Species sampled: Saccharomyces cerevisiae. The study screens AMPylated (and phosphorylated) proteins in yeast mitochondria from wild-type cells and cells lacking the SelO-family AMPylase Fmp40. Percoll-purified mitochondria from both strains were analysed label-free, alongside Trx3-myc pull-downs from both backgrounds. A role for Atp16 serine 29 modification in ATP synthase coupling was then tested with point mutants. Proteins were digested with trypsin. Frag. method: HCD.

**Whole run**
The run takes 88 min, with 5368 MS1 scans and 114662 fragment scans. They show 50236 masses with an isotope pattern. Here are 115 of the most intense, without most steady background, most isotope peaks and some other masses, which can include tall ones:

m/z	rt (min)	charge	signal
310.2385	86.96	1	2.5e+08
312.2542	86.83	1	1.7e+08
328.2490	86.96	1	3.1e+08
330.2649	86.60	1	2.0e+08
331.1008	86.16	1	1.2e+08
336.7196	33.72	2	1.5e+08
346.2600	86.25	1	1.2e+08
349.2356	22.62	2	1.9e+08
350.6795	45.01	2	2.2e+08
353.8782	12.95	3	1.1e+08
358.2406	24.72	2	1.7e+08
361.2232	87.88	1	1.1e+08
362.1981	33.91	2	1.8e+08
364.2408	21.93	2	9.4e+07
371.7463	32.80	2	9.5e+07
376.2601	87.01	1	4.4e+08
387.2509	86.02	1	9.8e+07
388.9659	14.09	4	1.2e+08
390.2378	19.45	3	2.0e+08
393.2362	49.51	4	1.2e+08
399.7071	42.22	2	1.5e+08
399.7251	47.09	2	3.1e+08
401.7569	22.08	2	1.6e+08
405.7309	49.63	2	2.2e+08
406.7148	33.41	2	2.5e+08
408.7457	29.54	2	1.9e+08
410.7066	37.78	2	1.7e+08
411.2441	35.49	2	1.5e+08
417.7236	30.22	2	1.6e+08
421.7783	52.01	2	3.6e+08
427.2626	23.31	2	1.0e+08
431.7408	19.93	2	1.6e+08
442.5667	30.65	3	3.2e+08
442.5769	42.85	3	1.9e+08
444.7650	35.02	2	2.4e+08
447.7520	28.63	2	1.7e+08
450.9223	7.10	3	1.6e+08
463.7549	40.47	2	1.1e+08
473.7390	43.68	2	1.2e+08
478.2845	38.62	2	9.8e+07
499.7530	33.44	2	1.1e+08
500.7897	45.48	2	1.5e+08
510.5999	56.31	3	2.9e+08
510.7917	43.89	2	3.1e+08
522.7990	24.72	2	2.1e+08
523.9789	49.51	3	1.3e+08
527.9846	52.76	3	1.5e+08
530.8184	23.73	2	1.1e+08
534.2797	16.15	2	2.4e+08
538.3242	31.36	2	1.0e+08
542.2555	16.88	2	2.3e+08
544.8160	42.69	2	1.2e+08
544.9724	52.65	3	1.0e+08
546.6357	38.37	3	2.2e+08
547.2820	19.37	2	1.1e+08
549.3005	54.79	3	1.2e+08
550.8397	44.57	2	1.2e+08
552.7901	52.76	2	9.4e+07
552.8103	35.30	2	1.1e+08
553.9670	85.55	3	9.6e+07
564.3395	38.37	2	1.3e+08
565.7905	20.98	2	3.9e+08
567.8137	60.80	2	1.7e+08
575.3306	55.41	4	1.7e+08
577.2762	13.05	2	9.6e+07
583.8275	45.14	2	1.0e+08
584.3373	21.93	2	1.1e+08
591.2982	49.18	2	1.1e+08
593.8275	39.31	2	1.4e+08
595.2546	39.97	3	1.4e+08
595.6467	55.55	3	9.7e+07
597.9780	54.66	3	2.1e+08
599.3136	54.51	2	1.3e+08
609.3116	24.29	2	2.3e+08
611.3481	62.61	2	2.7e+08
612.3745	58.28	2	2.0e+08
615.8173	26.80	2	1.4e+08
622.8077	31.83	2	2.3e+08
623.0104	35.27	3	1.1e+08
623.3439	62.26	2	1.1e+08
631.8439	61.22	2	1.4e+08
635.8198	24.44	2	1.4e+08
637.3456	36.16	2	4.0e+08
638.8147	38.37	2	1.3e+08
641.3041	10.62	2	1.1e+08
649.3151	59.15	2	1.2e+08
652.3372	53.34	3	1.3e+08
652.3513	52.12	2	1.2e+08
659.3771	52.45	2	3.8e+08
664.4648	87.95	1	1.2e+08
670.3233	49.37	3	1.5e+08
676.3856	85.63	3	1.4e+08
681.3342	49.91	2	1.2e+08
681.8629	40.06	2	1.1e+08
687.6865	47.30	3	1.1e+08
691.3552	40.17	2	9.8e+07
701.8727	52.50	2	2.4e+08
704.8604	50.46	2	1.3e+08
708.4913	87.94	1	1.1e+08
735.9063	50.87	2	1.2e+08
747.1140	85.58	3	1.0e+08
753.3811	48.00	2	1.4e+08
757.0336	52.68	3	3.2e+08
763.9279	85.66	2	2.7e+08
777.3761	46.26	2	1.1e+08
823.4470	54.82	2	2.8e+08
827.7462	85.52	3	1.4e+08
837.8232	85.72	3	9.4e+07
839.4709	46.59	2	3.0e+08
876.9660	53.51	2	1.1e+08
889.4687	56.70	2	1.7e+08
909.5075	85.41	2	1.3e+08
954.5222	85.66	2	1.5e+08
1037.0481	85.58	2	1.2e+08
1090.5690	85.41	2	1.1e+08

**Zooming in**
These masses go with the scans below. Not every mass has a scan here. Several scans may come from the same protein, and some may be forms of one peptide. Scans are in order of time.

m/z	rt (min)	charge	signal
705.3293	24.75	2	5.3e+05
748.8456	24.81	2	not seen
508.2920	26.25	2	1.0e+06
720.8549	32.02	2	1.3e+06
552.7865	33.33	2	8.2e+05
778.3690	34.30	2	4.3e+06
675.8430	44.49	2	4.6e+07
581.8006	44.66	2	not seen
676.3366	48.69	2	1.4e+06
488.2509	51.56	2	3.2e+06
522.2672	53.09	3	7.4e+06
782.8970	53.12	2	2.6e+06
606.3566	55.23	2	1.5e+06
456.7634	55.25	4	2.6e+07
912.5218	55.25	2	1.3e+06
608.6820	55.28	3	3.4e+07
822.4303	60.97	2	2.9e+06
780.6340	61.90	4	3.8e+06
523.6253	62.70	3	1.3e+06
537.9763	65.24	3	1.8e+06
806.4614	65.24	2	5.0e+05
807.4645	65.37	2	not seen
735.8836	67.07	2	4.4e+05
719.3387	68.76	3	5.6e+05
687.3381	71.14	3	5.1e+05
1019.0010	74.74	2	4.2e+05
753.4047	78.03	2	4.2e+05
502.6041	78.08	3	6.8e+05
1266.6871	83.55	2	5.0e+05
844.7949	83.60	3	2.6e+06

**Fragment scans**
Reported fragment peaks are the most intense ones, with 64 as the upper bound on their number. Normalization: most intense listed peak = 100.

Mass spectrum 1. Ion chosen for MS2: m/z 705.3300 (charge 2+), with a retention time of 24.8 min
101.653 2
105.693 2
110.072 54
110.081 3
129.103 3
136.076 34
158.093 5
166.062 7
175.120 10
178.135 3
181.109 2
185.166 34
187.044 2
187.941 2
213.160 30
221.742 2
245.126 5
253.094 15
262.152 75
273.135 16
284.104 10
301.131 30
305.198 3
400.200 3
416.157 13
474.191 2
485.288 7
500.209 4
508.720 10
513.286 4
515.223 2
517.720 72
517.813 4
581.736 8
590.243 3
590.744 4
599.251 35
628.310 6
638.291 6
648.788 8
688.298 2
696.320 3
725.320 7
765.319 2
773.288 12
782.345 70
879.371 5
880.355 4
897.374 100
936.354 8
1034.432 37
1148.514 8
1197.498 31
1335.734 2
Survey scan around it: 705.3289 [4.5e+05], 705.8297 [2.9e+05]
Annotation: 897.374 -> y8 | 262.152 -> y2 | 517.720 -> y9 2+ | 782.345 -> y7 | 110.072 -> imm. H | 1034.432 -> y9 | 599.251 -> y10 2+ | 185.166 -> a2 | 136.076 -> imm. Y | 1197.498 -> y10 | 213.160 -> b2 | 301.131 -> YH internal | 273.135 -> YH-CO internal | 253.094 -> HD internal | 416.157 -> YHD internal | 175.120 -> y1 | 648.788 -> y11 2+ | 1148.514 -> b10 | 725.320 -> y6 | 485.288 -> a4 | 638.291 -> y5 | 628.310 -> b5 | 245.126 -> y2-NH3 | 158.093 -> y1-NH3 | 879.371 -> y8-H2O | 880.355 -> y8-NH3 | 513.286 -> b4 | 590.744 -> y10-NH3 2+ | 400.200 -> VYH internal | 696.320 -> prec-H2O 2+ | 590.243 -> y10-H2O 2+ | 765.319 -> y7-NH3 | 515.223 -> VYHD internal | 474.191 -> y4-NH3
Assignment: LVYHDGSFNDSR
Confidence: very high
Next best: none
From: Glycerol-3-phosphate dehydrogenase, mitochondrial (GUT2, P32191)

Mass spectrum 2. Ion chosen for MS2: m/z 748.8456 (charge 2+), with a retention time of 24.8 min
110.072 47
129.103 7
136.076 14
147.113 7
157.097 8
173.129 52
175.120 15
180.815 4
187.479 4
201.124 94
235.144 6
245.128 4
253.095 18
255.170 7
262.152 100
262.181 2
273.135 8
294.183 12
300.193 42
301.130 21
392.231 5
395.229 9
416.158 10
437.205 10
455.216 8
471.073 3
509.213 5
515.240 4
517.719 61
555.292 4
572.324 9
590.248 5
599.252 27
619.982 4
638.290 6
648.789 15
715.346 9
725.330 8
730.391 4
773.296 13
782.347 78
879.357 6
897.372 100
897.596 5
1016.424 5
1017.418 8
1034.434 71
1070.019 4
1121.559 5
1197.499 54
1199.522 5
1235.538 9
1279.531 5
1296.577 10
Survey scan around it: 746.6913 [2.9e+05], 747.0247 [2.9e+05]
Compared with scan 1, the neutral mass is about 87.03 Da heavier. The peaks in common include scan 1's y6, y7, y8, y9, y9 2+, y10, y10 2+ and y11 2+. Moved by the same mass: scan 1's b2 to 300.193 (b3 here), b5 to 715.346 (b6 here), b10 to 1235.538 (b11 here).
Annotation: 897.372 -> y8 | 262.152 -> y2 | 201.124 -> b2 | 782.347 -> y7 | 1034.434 -> y9 | 517.719 -> y9 2+ | 1197.499 -> y10 | 173.129 -> a2 | 110.072 -> imm. H | 300.193 -> b3 | 599.252 -> y10 2+ | 301.130 -> YH internal | 253.095 -> HD internal | 648.789 -> y11 2+ | 175.120 -> y1 | 136.076 -> imm. Y | 1296.577 -> y11 | 416.158 -> YHD internal | 715.346 -> b6 | 1235.538 -> b11 | 725.330 -> y6 | 273.135 -> YH-CO internal | 638.290 -> y5 | 879.357 -> y8-H2O | 590.248 -> y10-H2O 2+ | 1016.424 -> y9-H2O | 1279.531 -> y11-NH3 | 245.128 -> y2-NH3
Assignment: SLVYHDGSFNDSR
Confidence: very high
Next best: none
From: Glycerol-3-phosphate dehydrogenase, mitochondrial (GUT2, P32191)

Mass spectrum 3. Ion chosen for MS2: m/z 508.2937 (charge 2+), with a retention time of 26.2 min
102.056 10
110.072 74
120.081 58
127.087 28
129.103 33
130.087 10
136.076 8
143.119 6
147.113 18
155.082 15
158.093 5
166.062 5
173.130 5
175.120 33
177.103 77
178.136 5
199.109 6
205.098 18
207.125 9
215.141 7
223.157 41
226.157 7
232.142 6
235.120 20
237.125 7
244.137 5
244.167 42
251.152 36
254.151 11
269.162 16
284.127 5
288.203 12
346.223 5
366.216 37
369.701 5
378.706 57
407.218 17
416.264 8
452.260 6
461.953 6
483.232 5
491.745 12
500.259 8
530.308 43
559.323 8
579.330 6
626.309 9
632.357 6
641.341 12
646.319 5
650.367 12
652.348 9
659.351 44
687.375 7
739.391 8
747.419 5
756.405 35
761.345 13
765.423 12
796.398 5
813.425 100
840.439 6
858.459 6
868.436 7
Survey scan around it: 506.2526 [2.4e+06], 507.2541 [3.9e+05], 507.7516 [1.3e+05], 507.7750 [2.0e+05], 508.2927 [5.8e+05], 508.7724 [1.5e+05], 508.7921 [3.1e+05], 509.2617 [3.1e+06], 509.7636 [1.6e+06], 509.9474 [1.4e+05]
Annotation: 110.072 -> imm. H | 223.157 -> a2 | 366.216 -> y3 | 251.152 -> b2 | 269.162 -> y2 | 650.367 -> b6 | 765.423 -> y7 | 652.348 -> y6 | 632.357 -> b6-H2O | 579.330 -> b5 | 346.223 -> b3-H2O | 747.419 -> b7
Assignment: HLINTAPHL
Confidence: high
Next best: none
From: Glycerol-3-phosphate dehydrogenase, mitochondrial (GUT2, P32191)

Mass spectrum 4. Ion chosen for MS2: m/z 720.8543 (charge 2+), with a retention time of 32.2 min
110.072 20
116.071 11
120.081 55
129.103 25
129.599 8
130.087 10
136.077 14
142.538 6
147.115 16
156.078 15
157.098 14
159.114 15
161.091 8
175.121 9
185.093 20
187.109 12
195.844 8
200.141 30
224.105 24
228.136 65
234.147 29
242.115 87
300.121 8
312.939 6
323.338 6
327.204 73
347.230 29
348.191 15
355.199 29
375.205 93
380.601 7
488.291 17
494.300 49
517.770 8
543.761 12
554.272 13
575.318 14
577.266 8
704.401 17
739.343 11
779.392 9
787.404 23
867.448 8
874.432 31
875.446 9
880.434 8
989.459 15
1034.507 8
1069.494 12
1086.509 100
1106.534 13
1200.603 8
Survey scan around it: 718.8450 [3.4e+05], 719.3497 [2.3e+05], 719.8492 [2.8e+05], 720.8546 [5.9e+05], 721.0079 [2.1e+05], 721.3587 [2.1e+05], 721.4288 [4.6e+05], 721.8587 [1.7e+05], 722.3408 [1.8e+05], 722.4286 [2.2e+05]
Annotation: 1086.509 -> y10 | 242.115 -> b3 | 327.204 -> a4 | 874.432 -> y8 | 355.199 -> b4 | 234.147 -> y2 | 129.103 -> y1-H2O | 224.105 -> b3-H2O | 787.404 -> y7 | 185.093 -> b2 | 147.115 -> y1 | 348.191 -> y3 | 989.459 -> y9 | 157.098 -> a2 | 1069.494 -> y10-NH3 | 543.761 -> y10 2+ | 130.087 -> y1-NH3 | 577.266 -> y5 | 300.121 -> PDS internal
Assignment: PSGLPDSPLNDNSK
Confidence: very high
Next best: none
From: Glycerol-3-phosphate dehydrogenase, mitochondrial (GUT2, P32191)

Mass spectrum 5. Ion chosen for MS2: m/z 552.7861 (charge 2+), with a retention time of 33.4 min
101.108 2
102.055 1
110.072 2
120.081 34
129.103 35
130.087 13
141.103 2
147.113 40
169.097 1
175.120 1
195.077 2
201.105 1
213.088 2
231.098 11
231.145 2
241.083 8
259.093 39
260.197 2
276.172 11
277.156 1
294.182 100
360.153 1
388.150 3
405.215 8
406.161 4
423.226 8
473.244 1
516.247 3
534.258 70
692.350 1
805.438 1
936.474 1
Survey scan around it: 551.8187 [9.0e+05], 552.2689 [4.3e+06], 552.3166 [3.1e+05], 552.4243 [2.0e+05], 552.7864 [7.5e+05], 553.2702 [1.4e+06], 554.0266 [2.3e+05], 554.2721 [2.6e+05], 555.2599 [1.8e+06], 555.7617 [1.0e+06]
Annotation: 147.113 -> y1 | 129.103 -> y1-H2O | 130.087 -> y1-NH3 | 260.197 -> y2 | 101.108 -> imm. K | 141.103 -> a2 | 936.474 -> y8 | 805.438 -> y7 | 169.097 -> b2 | 692.350 -> y6
Assignment: APMLTTDN[Deamidated]LK
Confidence: high
Next best: none
From: Glycerol-3-phosphate dehydrogenase, mitochondrial (GUT2, P32191)

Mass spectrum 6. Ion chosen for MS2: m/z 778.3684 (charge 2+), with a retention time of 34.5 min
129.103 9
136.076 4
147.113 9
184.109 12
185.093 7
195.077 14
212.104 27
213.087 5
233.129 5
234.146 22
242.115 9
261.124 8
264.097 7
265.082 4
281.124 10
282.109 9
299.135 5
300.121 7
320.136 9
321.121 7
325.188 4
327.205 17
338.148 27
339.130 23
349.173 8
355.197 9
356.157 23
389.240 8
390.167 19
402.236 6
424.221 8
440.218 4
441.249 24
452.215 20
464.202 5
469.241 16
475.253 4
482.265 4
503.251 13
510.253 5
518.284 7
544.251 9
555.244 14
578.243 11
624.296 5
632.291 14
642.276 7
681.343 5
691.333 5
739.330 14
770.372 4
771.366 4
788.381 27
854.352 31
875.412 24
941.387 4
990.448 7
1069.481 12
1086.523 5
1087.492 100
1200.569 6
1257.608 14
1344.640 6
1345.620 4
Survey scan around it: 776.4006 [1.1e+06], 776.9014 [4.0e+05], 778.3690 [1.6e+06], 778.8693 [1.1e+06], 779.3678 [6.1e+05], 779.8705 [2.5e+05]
Annotation: 1087.492 -> y10 | 212.104 -> b2 | 338.148 -> b4-H2O | 788.381 -> y7 | 441.249 -> a5 | 875.412 -> y8 | 339.130 -> b4-NH3 | 356.157 -> b4 | 234.146 -> y2 | 452.215 -> b5-NH3 | 469.241 -> b5 | 195.077 -> b2-NH3 | 1257.608 -> y12 | 555.244 -> PLNDN[Deamidated] internal | 1069.481 -> y10-H2O | 184.109 -> a2 | 578.243 -> y5 | 281.124 -> b3-H2O | 129.103 -> y1-H2O | 242.115 -> PSG internal | 282.109 -> b3-NH3 | 544.251 -> y10 2+ | 147.113 -> y1 | 355.197 -> PSGL internal | 349.173 -> y3 | 300.121 -> PDS internal | 990.448 -> y9 | 642.276 -> PLNDN[Deamidated]S internal | 185.093 -> PS internal | 1344.640 -> y13 | 1200.569 -> y11 | 299.135 -> b3 | 213.087 -> PD internal | 464.202 -> y4 | 691.333 -> y6 | 624.296 -> PDSPLN internal | 440.218 -> PLND internal | 770.372 -> y7-H2O | 325.188 -> PLN internal
Assignment: NPSGLPDSPLNDN[Deamidated]SK
Confidence: very high
Next best: none
From: Glycerol-3-phosphate dehydrogenase, mitochondrial (GUT2, P32191)

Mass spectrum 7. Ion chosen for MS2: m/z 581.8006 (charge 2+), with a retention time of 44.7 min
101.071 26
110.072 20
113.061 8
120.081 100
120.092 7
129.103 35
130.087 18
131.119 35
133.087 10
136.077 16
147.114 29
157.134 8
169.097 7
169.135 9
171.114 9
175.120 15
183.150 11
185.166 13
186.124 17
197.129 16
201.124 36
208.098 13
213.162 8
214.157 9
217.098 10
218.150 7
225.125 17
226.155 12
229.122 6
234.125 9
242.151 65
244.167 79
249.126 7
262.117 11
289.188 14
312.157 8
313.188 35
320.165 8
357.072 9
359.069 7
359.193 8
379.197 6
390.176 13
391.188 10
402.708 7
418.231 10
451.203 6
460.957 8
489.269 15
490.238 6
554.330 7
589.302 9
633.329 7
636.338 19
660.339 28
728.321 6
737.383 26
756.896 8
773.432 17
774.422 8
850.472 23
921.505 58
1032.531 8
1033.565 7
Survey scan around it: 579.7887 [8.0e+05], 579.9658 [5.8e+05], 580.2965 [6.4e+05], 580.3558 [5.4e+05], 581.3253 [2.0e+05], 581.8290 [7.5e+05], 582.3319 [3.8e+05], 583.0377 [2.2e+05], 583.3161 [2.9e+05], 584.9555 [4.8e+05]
Annotation: 120.081 -> imm. F | 244.167 -> y2 | 313.188 -> QIA internal | 129.103 -> y1-H2O | 147.114 -> y1 | 660.339 -> y6 | 101.071 -> imm. Q | 130.087 -> y1-NH3 | 773.432 -> y7 | 390.176 -> b3 | 226.155 -> y2-H2O | 262.117 -> b2 | 589.302 -> y5 | 234.125 -> a2 | 359.193 -> y3 | 490.238 -> y4
Assignment: FNQIAVMDPK
Confidence: very high
Next best: none
From: Glycerol-3-phosphate dehydrogenase, mitochondrial (GUT2, P32191)

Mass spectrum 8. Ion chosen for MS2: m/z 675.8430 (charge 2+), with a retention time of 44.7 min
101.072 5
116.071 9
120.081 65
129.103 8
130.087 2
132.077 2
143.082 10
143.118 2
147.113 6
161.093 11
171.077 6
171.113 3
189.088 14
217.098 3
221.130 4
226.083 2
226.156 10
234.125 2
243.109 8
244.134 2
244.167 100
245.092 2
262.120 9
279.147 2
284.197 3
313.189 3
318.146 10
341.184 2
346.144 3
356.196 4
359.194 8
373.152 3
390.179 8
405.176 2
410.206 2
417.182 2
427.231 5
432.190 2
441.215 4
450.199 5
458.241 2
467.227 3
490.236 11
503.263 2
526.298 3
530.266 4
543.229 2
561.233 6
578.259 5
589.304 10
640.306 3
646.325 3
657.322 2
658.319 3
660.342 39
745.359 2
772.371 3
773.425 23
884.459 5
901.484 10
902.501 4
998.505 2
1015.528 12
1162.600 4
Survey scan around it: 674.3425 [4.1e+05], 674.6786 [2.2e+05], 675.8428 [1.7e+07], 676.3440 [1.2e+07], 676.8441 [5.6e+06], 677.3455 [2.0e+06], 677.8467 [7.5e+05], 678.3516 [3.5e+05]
Relative to scan 7, the neutral mass is about 188.08 Da heavier. Recurring here: that scan's y1, y2, y3, y4, y5, y6 and y7. Moved by the same mass: that scan's b2 to 450.199 (b4 here), b3 to 578.259 (b5 here).
Annotation: 244.167 -> y2 | 120.081 -> imm. F | 660.342 -> y6 | 773.425 -> y7 | 189.088 -> b2 | 1015.528 -> y9 | 490.236 -> y4 | 161.093 -> a2 | 589.304 -> y5 | 318.146 -> b3-H2O | 226.156 -> y2-H2O | 901.484 -> y8 | 262.120 -> FN internal | 129.103 -> y1-H2O | 359.194 -> y3 | 243.109 -> NQ internal | 390.179 -> FNQ internal | 147.113 -> y1 | 561.233 -> b5-NH3 | 171.077 -> b2-H2O | 578.259 -> b5 | 101.072 -> imm. Q | 427.231 -> NQIA internal | 884.459 -> y8-NH3 | 450.199 -> b4 | 356.196 -> NQI internal | 1162.600 -> y10 | 346.144 -> VMD internal | 171.113 -> AV internal | 313.189 -> QIA internal | 284.197 -> IAV internal | 432.190 -> b4-H2O | 503.263 -> FNQI internal | 745.359 -> b7-NH3 | 234.125 -> FN-CO internal | 417.182 -> AVMD internal | 998.505 -> y9-NH3 | 341.184 -> y3-H2O | 130.087 -> y1-NH3 | 143.118 -> AV-CO internal
Assignment: STFNQIAVMDPK
Confidence: very high
Next best: none
From: Glycerol-3-phosphate dehydrogenase, mitochondrial (GUT2, P32191)

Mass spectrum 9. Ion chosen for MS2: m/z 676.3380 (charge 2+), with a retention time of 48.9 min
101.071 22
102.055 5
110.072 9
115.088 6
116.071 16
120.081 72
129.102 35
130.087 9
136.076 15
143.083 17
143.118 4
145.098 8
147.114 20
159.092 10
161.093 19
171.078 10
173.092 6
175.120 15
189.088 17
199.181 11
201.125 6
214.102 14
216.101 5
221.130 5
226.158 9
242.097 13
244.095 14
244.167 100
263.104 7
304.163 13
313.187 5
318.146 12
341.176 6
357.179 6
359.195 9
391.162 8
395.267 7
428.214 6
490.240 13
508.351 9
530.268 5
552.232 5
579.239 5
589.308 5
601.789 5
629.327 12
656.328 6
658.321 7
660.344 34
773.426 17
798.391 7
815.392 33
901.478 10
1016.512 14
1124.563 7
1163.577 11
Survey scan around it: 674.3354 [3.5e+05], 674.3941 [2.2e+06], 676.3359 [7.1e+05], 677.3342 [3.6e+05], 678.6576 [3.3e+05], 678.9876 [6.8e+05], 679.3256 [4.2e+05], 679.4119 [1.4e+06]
Against scan 8, this peptide measures about 0.99 Da heavier. Recurring here: that scan's y1, y2, y3, y4, y5, y6, y7 and y8. Shifted by that mass: scan 8's b5 to 579.239, y9 to 1016.512, y10 to 1163.577.
Annotation: 244.167 -> y2 | 120.081 -> imm. F | 129.102 -> y1-H2O | 660.344 -> y6 | 101.071 -> imm. Q | 147.114 -> y1 | 161.093 -> a2 | 773.426 -> y7 | 189.088 -> b2 | 244.095 -> N[Deamidated]Q internal | 1016.512 -> y9 | 490.240 -> y4 | 318.146 -> b3-H2O | 1163.577 -> y10 | 901.478 -> y8 | 171.078 -> b2-H2O | 130.087 -> y1-NH3 | 226.158 -> y2-H2O | 359.195 -> y3 | 391.162 -> FN[Deamidated]Q internal | 263.104 -> FN[Deamidated] internal | 428.214 -> N[Deamidated]QIA internal | 357.179 -> N[Deamidated]QI internal | 313.187 -> QIA internal | 589.308 -> y5 | 216.101 -> N[Deamidated]Q-CO internal | 579.239 -> b5
Assignment: STFN[Deamidated]QIAVMDPK
Confidence: very high
Next best: none
From: Glycerol-3-phosphate dehydrogenase, mitochondrial (GUT2, P32191)

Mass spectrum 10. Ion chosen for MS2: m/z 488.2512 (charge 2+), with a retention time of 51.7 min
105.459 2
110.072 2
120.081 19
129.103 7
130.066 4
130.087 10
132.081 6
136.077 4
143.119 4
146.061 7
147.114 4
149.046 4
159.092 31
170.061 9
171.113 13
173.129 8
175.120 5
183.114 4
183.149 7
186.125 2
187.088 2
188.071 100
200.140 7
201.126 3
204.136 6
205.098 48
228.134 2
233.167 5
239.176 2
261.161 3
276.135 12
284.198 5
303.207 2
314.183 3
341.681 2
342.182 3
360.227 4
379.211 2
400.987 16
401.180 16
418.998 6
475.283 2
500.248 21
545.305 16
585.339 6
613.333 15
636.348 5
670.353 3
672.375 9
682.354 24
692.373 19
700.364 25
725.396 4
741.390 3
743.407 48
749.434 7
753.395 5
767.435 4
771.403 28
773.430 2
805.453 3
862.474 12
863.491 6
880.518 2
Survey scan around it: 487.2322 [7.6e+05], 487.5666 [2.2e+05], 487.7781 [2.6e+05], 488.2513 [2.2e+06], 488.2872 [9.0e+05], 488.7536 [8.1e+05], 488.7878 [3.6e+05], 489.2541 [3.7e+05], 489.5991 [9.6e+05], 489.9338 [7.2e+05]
Annotation: 743.407 -> a7 | 205.098 -> y1 | 159.092 -> imm. W | 771.403 -> b7 | 700.364 -> b6 | 682.354 -> b6-H2O | 500.248 -> b4 | 401.180 -> b3 | 613.333 -> b5 | 276.135 -> y2 | 672.375 -> a6 | 585.339 -> a5 | 753.395 -> b7-H2O | 187.088 -> y1-H2O | 341.681 -> b6-H2O 2+
Assignment: REDVLSAW
Confidence: very high
Next best: none
From: Glycerol-3-phosphate dehydrogenase, mitochondrial (GUT2, P32191)

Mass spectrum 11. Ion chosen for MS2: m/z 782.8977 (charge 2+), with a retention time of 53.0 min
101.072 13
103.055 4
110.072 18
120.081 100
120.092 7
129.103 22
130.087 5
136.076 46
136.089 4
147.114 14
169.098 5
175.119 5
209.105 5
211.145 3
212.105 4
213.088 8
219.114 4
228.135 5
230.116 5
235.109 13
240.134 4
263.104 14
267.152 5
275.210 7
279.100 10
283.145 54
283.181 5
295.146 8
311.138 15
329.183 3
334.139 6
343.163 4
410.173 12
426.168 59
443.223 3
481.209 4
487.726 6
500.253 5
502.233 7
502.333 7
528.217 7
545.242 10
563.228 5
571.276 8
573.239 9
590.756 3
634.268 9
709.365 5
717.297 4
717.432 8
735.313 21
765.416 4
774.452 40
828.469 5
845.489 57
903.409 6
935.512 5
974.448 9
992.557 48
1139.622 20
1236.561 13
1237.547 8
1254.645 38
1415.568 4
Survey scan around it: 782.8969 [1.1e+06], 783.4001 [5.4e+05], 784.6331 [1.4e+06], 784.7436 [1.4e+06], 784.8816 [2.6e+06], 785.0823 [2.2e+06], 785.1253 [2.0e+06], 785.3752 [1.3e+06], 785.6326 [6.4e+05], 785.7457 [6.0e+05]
Annotation: 120.081 -> imm. F | 426.168 -> b3 | 845.489 -> y8 | 283.145 -> a2 | 992.557 -> y9 | 136.076 -> imm. Y | 774.452 -> y7 | 1254.645 -> y11 | 129.103 -> y1-H2O | 1139.622 -> y10 | 311.138 -> b2 | 147.114 -> y1 | 263.104 -> DF internal | 235.109 -> DF-CO internal | 101.072 -> imm. Q | 410.173 -> DFF internal | 545.242 -> a4 | 279.100 -> YD internal | 573.239 -> b4 | 295.146 -> FF internal | 717.432 -> y6 | 275.210 -> y2 | 502.333 -> y4 | 130.087 -> y1-NH3 | 267.152 -> FF-CO internal | 709.365 -> y12 2+ | 228.135 -> NL internal | 828.469 -> y8-NH3 | 219.114 -> FA internal | 481.209 -> DFFA internal
Assignment: FYDFFAGSQNLKK
Confidence: very high
Next best: none
From: Glycerol-3-phosphate dehydrogenase, mitochondrial (GUT2, P32191)

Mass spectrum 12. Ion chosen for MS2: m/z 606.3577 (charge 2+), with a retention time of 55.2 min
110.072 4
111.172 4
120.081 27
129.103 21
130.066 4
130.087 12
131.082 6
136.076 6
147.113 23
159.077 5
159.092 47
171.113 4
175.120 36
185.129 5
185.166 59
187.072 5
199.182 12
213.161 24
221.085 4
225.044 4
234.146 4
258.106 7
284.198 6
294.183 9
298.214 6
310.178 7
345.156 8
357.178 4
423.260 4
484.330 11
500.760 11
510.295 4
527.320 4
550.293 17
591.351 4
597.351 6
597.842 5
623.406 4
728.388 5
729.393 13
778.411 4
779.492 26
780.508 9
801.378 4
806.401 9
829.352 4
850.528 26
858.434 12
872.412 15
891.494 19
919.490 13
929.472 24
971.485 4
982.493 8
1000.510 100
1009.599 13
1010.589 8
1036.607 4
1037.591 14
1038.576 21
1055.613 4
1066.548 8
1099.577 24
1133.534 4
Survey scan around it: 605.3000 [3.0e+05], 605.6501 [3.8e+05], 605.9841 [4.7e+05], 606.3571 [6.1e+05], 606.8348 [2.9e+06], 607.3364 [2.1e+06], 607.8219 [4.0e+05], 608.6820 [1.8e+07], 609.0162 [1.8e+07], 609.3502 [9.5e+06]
Annotation: 159.092 -> imm. W | 175.120 -> y1 | 779.492 -> y7-NH3 | 850.528 -> y8-NH3 | 1037.591 -> b10 | 1009.599 -> a10 | 484.330 -> y4 | 345.156 -> b3 | 597.351 -> prec-H2O 2+ | 131.082 -> a2 | 728.388 -> b7 | 159.077 -> b2 | 597.842 -> prec-NH3 2+ | 527.320 -> y9 2+ | 623.406 -> y5-NH3 | 1036.607 -> y9-NH3 | 510.295 -> b10-H2O 2+
Assignment: SAWAGVRPLVR
Confidence: low
Next best: none
From: Glycerol-3-phosphate dehydrogenase, mitochondrial (GUT2, P32191), if the peptide is right

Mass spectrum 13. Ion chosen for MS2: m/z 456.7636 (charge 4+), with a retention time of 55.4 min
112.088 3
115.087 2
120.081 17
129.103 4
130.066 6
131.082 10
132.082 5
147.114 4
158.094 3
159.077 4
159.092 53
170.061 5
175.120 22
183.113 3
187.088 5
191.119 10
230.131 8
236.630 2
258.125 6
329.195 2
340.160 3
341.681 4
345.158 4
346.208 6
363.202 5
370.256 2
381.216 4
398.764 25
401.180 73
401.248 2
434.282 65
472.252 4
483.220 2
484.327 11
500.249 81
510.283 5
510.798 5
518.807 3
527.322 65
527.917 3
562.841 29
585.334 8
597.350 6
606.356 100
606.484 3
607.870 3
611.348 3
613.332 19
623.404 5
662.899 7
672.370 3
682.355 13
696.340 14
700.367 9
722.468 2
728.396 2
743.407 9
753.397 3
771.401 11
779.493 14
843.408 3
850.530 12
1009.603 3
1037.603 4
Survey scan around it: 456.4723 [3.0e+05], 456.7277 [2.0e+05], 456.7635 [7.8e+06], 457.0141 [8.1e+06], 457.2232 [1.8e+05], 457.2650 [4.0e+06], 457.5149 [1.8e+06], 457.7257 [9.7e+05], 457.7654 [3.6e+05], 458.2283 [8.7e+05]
Relative to scan 10, the neutral mass is about 848.54 Da heavier. Recurring here: scan 10's b3, b4, b5, b6 and b7.
Annotation: 606.356 -> y11 2+ | 500.249 -> b4 | 401.180 -> b3 | 527.322 -> y9 2+ | 434.282 -> y8 2+ | 159.092 -> imm. W | 562.841 -> y10 2+ | 398.764 -> y7 2+ | 175.120 -> y1 | 613.332 -> b5 | 779.493 -> y7-NH3 | 682.355 -> b6-H2O | 850.530 -> y8-NH3 | 484.327 -> y4 | 771.401 -> b7 | 131.082 -> SA-CO internal | 700.367 -> b6 | 743.407 -> a7 | 230.131 -> AW-CO internal | 585.334 -> a5 | 662.899 -> y12 2+ | 258.125 -> AW internal | 597.350 -> y11-H2O 2+ | 623.404 -> y5-NH3 | 472.252 -> a4 | 341.681 -> b6-H2O 2+ | 159.077 -> SA internal | 345.158 -> SAW internal | 518.807 -> y9-NH3 2+ | 672.370 -> a6 | 753.397 -> b7-H2O | 112.088 -> imm. R-NH3 | 158.094 -> y1-NH3 | 483.220 -> b4-NH3 | 370.256 -> y6 2+ | 722.468 -> y6-NH3
Assignment: REDVLSAWAGVRPLVR
Confidence: very high
Next best: none
From: Glycerol-3-phosphate dehydrogenase, mitochondrial (GUT2, P32191)

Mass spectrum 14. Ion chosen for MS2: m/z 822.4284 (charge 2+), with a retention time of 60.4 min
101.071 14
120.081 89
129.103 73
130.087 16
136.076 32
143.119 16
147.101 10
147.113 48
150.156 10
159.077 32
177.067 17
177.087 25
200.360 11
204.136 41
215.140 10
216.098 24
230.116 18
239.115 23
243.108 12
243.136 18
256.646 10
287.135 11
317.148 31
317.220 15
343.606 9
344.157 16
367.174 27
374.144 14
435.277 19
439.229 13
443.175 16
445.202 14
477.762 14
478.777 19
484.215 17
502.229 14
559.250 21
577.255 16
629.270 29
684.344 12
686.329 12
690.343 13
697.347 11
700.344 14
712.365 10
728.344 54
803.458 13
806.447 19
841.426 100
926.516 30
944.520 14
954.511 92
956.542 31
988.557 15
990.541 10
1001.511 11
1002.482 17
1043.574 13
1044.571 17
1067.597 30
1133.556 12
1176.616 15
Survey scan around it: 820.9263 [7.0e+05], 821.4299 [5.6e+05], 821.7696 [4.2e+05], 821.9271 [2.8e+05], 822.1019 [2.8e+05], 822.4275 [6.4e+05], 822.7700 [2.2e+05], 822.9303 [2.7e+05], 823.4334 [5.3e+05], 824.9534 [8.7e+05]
Annotation: 841.426 -> b7 | 954.511 -> b8 | 120.081 -> imm. F | 728.344 -> b6 | 159.077 -> y2-H2O | 317.148 -> y4-H2O | 926.516 -> a8 | 1067.597 -> b9 | 629.270 -> b5 | 367.174 -> b3 | 177.087 -> y2 | 216.098 -> y3-H2O | 239.115 -> b2 | 559.250 -> y8-H2O | 230.116 -> GAT internal | 577.255 -> y8 | 445.202 -> y6-H2O | 477.762 -> b8 2+ | 700.344 -> a6 | 502.229 -> y7-H2O | 101.071 -> imm. Q | 690.343 -> y9 | 243.108 -> GGGA internal | 287.135 -> GGAT internal
Assignment: THQFDVLIIGGGATGTG
Confidence: very high
Next best: none
From: Glycerol-3-phosphate dehydrogenase, mitochondrial (GUT2, P32191)

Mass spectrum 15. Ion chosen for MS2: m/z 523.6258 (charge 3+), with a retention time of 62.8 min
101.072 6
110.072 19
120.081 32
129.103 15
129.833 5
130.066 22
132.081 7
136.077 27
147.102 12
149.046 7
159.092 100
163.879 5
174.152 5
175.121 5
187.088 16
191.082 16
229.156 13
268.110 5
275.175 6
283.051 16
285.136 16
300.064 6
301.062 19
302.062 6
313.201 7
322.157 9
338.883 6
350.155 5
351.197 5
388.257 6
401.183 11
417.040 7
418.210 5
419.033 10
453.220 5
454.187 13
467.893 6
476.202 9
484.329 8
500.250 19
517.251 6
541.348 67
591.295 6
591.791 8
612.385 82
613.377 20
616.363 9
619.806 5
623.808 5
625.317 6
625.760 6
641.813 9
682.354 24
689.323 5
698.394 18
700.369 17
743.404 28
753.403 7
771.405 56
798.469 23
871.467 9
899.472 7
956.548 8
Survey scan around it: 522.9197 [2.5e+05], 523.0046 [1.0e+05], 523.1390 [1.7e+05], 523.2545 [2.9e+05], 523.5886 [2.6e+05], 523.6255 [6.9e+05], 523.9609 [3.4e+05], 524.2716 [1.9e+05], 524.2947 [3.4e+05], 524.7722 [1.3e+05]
Relative to scan 13, the neutral mass is about 255.17 Da lighter. The peaks in common include that scan's b3, b4, b6 and b7. Moved by the same mass: that scan's y4 to 229.156 (y2 here).
Annotation: 159.092 -> imm. W | 612.385 -> y6 | 541.348 -> y5 | 771.405 -> b7 | 682.354 -> b6-H2O | 798.469 -> y7 | 500.250 -> b4 | 700.369 -> b6 | 229.156 -> y2 | 401.183 -> b3 | 484.329 -> y4 | 956.548 -> y9 | 753.403 -> b7-H2O | 313.201 -> GVR internal
Assignment: REDVLSAWAGVRPL
Confidence: very high
Next best: none
From: Glycerol-3-phosphate dehydrogenase, mitochondrial (GUT2, P32191)

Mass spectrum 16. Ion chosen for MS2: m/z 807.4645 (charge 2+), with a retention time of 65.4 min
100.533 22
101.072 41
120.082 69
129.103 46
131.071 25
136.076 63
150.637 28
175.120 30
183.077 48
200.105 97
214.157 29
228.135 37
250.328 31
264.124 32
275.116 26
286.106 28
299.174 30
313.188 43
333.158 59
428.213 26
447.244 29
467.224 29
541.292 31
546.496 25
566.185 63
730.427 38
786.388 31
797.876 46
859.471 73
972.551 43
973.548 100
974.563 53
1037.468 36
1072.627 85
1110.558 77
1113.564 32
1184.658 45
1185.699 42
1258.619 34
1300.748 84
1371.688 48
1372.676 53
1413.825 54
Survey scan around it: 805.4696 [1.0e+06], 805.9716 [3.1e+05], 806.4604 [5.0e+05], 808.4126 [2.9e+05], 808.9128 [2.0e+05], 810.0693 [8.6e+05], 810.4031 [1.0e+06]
Annotation: 973.548 -> y8 iso1 | 200.105 -> b2 | 859.471 -> y7 | 183.077 -> b2-NH3 | 129.103 -> y1-H2O | 972.551 -> y8 | 313.188 -> b3 | 101.072 -> imm. Q | 730.427 -> y6 | 541.292 -> b5 | 299.174 -> ALN internal | 428.213 -> b4
Assignment: AQLDLVIEALNERK at M+2
Confidence: very high
Next best: none
From: Glycerol-3-phosphate dehydrogenase, mitochondrial (GUT2, P32191)

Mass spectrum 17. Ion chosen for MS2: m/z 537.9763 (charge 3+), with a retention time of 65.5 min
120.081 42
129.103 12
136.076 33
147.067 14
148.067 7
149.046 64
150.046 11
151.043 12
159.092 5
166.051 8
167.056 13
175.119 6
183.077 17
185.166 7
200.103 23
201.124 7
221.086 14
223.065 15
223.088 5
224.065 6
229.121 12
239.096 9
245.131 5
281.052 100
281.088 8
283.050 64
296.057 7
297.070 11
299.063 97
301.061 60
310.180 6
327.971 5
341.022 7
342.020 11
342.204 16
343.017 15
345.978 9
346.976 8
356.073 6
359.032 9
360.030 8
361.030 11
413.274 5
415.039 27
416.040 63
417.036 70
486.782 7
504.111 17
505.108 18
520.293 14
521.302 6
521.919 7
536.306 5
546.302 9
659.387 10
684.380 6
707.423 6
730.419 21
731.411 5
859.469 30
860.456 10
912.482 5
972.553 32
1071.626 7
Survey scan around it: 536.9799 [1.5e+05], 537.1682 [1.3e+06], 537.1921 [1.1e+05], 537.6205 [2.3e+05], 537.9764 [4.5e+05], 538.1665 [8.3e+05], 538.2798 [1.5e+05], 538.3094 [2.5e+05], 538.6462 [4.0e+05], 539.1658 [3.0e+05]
Annotation: 972.553 -> y8 | 859.469 -> y7 | 200.103 -> b2 | 730.419 -> y6 | 183.077 -> b2-NH3 | 129.103 -> y1-H2O | 659.387 -> y5 | 546.302 -> y4 | 486.782 -> y8 2+ | 1071.626 -> y9 | 536.306 -> y9 2+
Assignment: AQLDLVIEALNERK
Confidence: high
Next best: none
From: Glycerol-3-phosphate dehydrogenase, mitochondrial (GUT2, P32191)

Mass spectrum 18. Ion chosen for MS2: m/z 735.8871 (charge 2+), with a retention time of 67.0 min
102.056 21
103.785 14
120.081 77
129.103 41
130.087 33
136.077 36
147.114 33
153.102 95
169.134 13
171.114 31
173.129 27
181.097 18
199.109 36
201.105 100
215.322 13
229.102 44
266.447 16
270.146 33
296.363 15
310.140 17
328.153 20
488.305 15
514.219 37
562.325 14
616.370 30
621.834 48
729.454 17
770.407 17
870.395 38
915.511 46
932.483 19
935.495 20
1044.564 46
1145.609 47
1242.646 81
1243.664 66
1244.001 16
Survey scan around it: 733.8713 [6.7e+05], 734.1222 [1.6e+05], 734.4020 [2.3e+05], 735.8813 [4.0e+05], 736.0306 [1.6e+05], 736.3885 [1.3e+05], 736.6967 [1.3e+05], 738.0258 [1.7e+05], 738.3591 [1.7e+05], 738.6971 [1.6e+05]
Annotation: 201.105 -> a2 | 621.834 -> y11 2+ | 1145.609 -> y10 | 915.511 -> y8 | 1044.564 -> y9 | 229.102 -> b2 | 129.103 -> y1-H2O | 514.219 -> PTEAD internal | 199.109 -> PT internal | 147.114 -> y1 | 130.087 -> y1-NH3 | 171.114 -> PT-CO internal | 616.370 -> y5 | 102.056 -> imm. E | 328.153 -> PTE internal | 181.097 -> PT-H2O internal | 310.140 -> PTE-H2O internal | 729.454 -> y6 | 488.305 -> y4
Assignment: PMPTEADIQDILK
Confidence: high
Next best: none
From: Glycerol-3-phosphate dehydrogenase, mitochondrial (GUT2, P32191)

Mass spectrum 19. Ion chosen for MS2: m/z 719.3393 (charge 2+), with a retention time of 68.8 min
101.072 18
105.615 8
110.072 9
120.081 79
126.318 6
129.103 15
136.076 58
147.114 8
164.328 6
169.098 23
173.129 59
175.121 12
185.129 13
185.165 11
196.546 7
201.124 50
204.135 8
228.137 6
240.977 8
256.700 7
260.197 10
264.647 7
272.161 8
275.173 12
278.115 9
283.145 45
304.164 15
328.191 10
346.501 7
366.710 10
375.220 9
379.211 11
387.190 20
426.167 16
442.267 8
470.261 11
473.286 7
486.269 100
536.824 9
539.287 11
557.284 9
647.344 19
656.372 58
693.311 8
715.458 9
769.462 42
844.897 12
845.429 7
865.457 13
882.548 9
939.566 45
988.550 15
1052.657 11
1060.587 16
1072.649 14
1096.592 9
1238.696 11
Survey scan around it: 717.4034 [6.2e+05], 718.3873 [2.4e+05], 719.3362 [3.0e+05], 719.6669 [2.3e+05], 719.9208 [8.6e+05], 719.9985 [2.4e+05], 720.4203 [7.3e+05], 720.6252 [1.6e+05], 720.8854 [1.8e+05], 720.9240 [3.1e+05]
Compared with scan 11, this peptide measures about 127.12 Da lighter. Shared peaks include that scan's b3 and y1. Shifted by that mass: scan 11's y4 to 375.220 (y3 here), y7 to 647.344 (y6 here), y9 to 865.457 (y8 here).
Annotation: 120.081 -> imm. F | 136.076 -> imm. Y | 283.145 -> a2 | 647.344 -> y6 | 101.072 -> imm. Q | 426.167 -> b3 | 129.103 -> y1-H2O | 865.457 -> y8 | 260.197 -> y2 | 375.220 -> y3 | 147.114 -> y1
Assignment: FYDFFAGSQN[Deamidated]LK
Confidence: moderate
Next best: none
From: Glycerol-3-phosphate dehydrogenase, mitochondrial (GUT2, P32191), if the peptide is right

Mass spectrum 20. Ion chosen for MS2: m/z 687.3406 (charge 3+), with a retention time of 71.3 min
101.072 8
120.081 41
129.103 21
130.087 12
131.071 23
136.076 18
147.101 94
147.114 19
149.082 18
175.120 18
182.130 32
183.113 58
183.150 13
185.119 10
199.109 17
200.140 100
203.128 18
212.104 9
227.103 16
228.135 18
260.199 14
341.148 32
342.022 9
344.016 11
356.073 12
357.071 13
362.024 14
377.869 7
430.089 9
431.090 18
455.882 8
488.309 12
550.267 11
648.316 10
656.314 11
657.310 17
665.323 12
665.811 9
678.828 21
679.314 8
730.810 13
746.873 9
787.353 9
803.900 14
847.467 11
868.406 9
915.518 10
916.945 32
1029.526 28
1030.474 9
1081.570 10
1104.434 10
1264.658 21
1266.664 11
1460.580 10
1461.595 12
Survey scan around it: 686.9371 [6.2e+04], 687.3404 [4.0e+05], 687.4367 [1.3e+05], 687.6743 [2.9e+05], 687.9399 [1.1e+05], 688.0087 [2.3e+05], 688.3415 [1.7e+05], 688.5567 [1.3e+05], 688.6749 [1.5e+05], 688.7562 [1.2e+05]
Compared with scan 18, the neutral mass is about 589.24 Da heavier. The peaks in common include that scan's y1, y4 and y8.
Annotation: 200.140 -> a2 | 341.148 -> PEN internal | 916.945 -> y16 2+ | 1264.658 -> y11 | 129.103 -> y1-H2O | 147.114 -> y1 | 228.135 -> b2 | 803.900 -> y14 2+ | 260.199 -> y2 | 665.323 -> b6 | 130.087 -> y1-NH3 | 488.309 -> y4 | 550.267 -> b5-H2O | 915.518 -> y8 | 868.406 -> y15 2+ | 746.873 -> y13 2+ | 101.072 -> a1
Assignment: QVPENPMPTEADIQDILK with a sodium ion in place of a proton (+21.982 Da) (unlocalised)
Confidence: high
Next best: none
From: Glycerol-3-phosphate dehydrogenase, mitochondrial (GUT2, P32191)

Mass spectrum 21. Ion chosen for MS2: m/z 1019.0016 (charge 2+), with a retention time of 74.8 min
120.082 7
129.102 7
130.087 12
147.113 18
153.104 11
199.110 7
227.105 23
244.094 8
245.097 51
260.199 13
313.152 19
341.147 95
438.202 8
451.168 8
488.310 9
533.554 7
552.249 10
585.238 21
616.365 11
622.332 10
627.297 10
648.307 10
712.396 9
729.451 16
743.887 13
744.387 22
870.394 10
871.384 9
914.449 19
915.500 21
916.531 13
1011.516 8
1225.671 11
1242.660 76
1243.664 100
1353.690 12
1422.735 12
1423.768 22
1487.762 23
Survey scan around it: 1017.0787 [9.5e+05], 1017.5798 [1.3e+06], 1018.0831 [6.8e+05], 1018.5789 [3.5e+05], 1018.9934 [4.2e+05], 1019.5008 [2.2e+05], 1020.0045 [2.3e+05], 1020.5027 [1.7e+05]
Relative to scan 20, this peptide measures about 23.01 Da lighter. Shared peaks include that scan's y1, y2, y4 and y8.
Annotation: 1243.664 -> y11 iso1 | 341.147 -> PEN internal | 1242.660 -> y11 | 744.387 -> y13 2+ iso1 | 585.238 -> PENPM[Oxidation] internal | 915.500 -> y8 | 147.113 -> y1 | 729.451 -> y6 | 260.199 -> y2 | 743.887 -> y13 2+ | 130.087 -> y1-NH3 | 616.365 -> y5 | 627.297 -> PTEADI internal | 648.307 -> b6 | 488.310 -> y4 | 438.202 -> PENP internal | 129.102 -> y1-H2O
Assignment: [Gln->pyro-Glu]-QVPENPM[Oxidation]PTEADIQDILK
Confidence: very high
Next best: none
From: Glycerol-3-phosphate dehydrogenase, mitochondrial (GUT2, P32191)

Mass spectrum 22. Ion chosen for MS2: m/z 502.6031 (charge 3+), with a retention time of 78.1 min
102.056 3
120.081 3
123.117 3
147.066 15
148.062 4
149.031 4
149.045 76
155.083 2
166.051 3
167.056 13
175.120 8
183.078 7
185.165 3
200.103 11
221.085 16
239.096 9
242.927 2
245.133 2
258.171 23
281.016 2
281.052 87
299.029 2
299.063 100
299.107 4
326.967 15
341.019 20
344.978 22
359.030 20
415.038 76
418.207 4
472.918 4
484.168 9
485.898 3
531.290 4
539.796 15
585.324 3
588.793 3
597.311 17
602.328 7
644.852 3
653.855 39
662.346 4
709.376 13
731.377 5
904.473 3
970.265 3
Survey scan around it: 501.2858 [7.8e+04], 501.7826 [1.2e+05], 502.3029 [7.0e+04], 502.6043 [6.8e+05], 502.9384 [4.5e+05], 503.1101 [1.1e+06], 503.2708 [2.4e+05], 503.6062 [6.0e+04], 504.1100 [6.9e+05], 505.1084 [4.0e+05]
Annotation: 653.855 -> y11 2+ | 597.311 -> y10 2+ | 709.376 -> y12-NH3 2+ | 200.103 -> b2 | 175.120 -> y1 | 183.078 -> b2-NH3 | 602.328 -> y5 | 731.377 -> y6 | 662.346 -> b6 | 531.290 -> y4 | 418.207 -> y3 | 644.852 -> y11-H2O 2+ | 904.473 -> b8 | 102.056 -> imm. E | 588.793 -> y10-NH3 2+
Assignment: AQLDLVIEALNER and a sodium ion in place of a proton (+21.982 Da), position not fixed by the fragments
Confidence: high
Next best: none
From: Glycerol-3-phosphate dehydrogenase, mitochondrial (GUT2, P32191)

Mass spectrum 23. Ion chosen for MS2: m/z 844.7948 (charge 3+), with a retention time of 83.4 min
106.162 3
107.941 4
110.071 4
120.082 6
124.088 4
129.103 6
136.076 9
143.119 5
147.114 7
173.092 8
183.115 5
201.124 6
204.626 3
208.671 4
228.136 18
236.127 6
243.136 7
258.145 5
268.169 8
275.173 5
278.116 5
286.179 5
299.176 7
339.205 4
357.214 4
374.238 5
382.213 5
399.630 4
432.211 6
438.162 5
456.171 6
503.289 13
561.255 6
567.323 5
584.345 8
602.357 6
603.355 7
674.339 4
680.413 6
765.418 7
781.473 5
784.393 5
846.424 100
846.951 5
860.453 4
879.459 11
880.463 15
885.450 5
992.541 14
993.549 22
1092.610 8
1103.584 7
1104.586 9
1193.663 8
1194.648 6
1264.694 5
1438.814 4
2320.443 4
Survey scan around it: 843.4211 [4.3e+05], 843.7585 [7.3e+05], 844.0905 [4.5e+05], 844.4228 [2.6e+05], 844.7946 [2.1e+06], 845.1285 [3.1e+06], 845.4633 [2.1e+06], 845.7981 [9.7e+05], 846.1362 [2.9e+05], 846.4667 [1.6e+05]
Annotation: 993.549 -> y8 | 228.136 -> b2 | 880.463 -> y7 | 503.289 -> y4 | 136.076 -> imm. Y | 268.169 -> ATL-H2O internal | 1193.663 -> y10 | 1092.610 -> y9 | 584.345 -> b6 | 147.114 -> y1 | 243.136 -> y4-H2O 2+ | 299.176 -> b3 | 765.418 -> y6 | 129.103 -> y1-H2O | 680.413 -> b7-NH3 | 432.211 -> y7-NH3 2+ | 602.357 -> y5 | 1194.648 -> b12-NH3 | 275.173 -> y2 | 382.213 -> b4-H2O | 374.238 -> y3 | 286.179 -> ATL internal | 1264.694 -> y11 | 567.323 -> b6-NH3 | 258.145 -> y2-NH3 | 357.214 -> y3-NH3
Assignment: LNATLAITAVENGATVLN[Deamidated]YVEVQK
Confidence: high
Next best: none
From: Glycerol-3-phosphate dehydrogenase, mitochondrial (GUT2, P32191)

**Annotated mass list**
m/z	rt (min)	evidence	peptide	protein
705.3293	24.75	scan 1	LVYHDGSFNDSR	GUT2
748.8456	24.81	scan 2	SLVYHDGSFNDSR	GUT2
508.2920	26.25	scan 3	HLINTAPHL	GUT2
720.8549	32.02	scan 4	PSGLPDSPLNDNSK	GUT2
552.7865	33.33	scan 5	APMLTTDN[Deamidated]LK	GUT2
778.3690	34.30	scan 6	NPSGLPDSPLNDN[Deamidated]SK	GUT2
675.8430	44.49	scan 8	STFNQIAVMDPK	GUT2
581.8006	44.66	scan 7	FNQIAVMDPK	GUT2
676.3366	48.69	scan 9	STFN[Deamidated]QIAVMDPK	GUT2
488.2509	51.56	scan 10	REDVLSAW	GUT2
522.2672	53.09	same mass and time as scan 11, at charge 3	FYDFFAGSQNLKK	GUT2
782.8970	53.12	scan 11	FYDFFAGSQNLKK	GUT2
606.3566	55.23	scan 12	SAWAGVRPLVR (uncertain)	GUT2, if the peptide is right
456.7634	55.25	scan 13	REDVLSAWAGVRPLVR	GUT2
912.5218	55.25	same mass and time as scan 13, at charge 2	REDVLSAWAGVRPLVR	GUT2
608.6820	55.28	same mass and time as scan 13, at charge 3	REDVLSAWAGVRPLVR	GUT2
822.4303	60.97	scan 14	THQFDVLIIGGGATGTG	GUT2
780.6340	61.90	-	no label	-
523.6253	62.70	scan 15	REDVLSAWAGVRPL	GUT2
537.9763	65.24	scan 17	AQLDLVIEALNERK	GUT2
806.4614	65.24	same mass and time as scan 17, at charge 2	AQLDLVIEALNERK	GUT2
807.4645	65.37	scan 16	AQLDLVIEALNERK at M+2	GUT2
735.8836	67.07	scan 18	PMPTEADIQDILK	GUT2
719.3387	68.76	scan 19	FYDFFAGSQN[Deamidated]LK (uncertain)	GUT2, if the peptide is right
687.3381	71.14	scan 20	QVPENPMPTEADIQDILK + a sodium ion in place of a proton (+21.982 Da) (site open)	GUT2
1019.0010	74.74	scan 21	[Gln->pyro-Glu]-QVPENPM[Oxidation]PTEADIQDILK	GUT2
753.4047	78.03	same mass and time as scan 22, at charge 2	AQLDLVIEALNER plus a sodium ion in place of a proton (+21.982 Da), site not determined	GUT2
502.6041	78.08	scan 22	AQLDLVIEALNER with a sodium ion in place of a proton (+21.982 Da); the site is not settled	GUT2
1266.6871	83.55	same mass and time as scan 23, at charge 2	LNATLAITAVENGATVLN[Deamidated]YVEVQK	GUT2
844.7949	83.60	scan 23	LNATLAITAVENGATVLN[Deamidated]YVEVQK	GUT2

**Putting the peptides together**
- Scans 1, 2, 3, 4, 5, 6, 7, 8, 9, 10, 11, 13, 14, 15, 16, 17, 18, 20, 21, 22 and 23: 18 peptides of Glycerol-3-phosphate dehydrogenase, mitochondrial (GUT2, P32191). These scans cover residues 65-81, 130-152, 177-189, 202-211, 213-249, 297-311, 314-325, 379-396 and 408-423 of its 649 residues. Scans 12 and 19 may belong here too.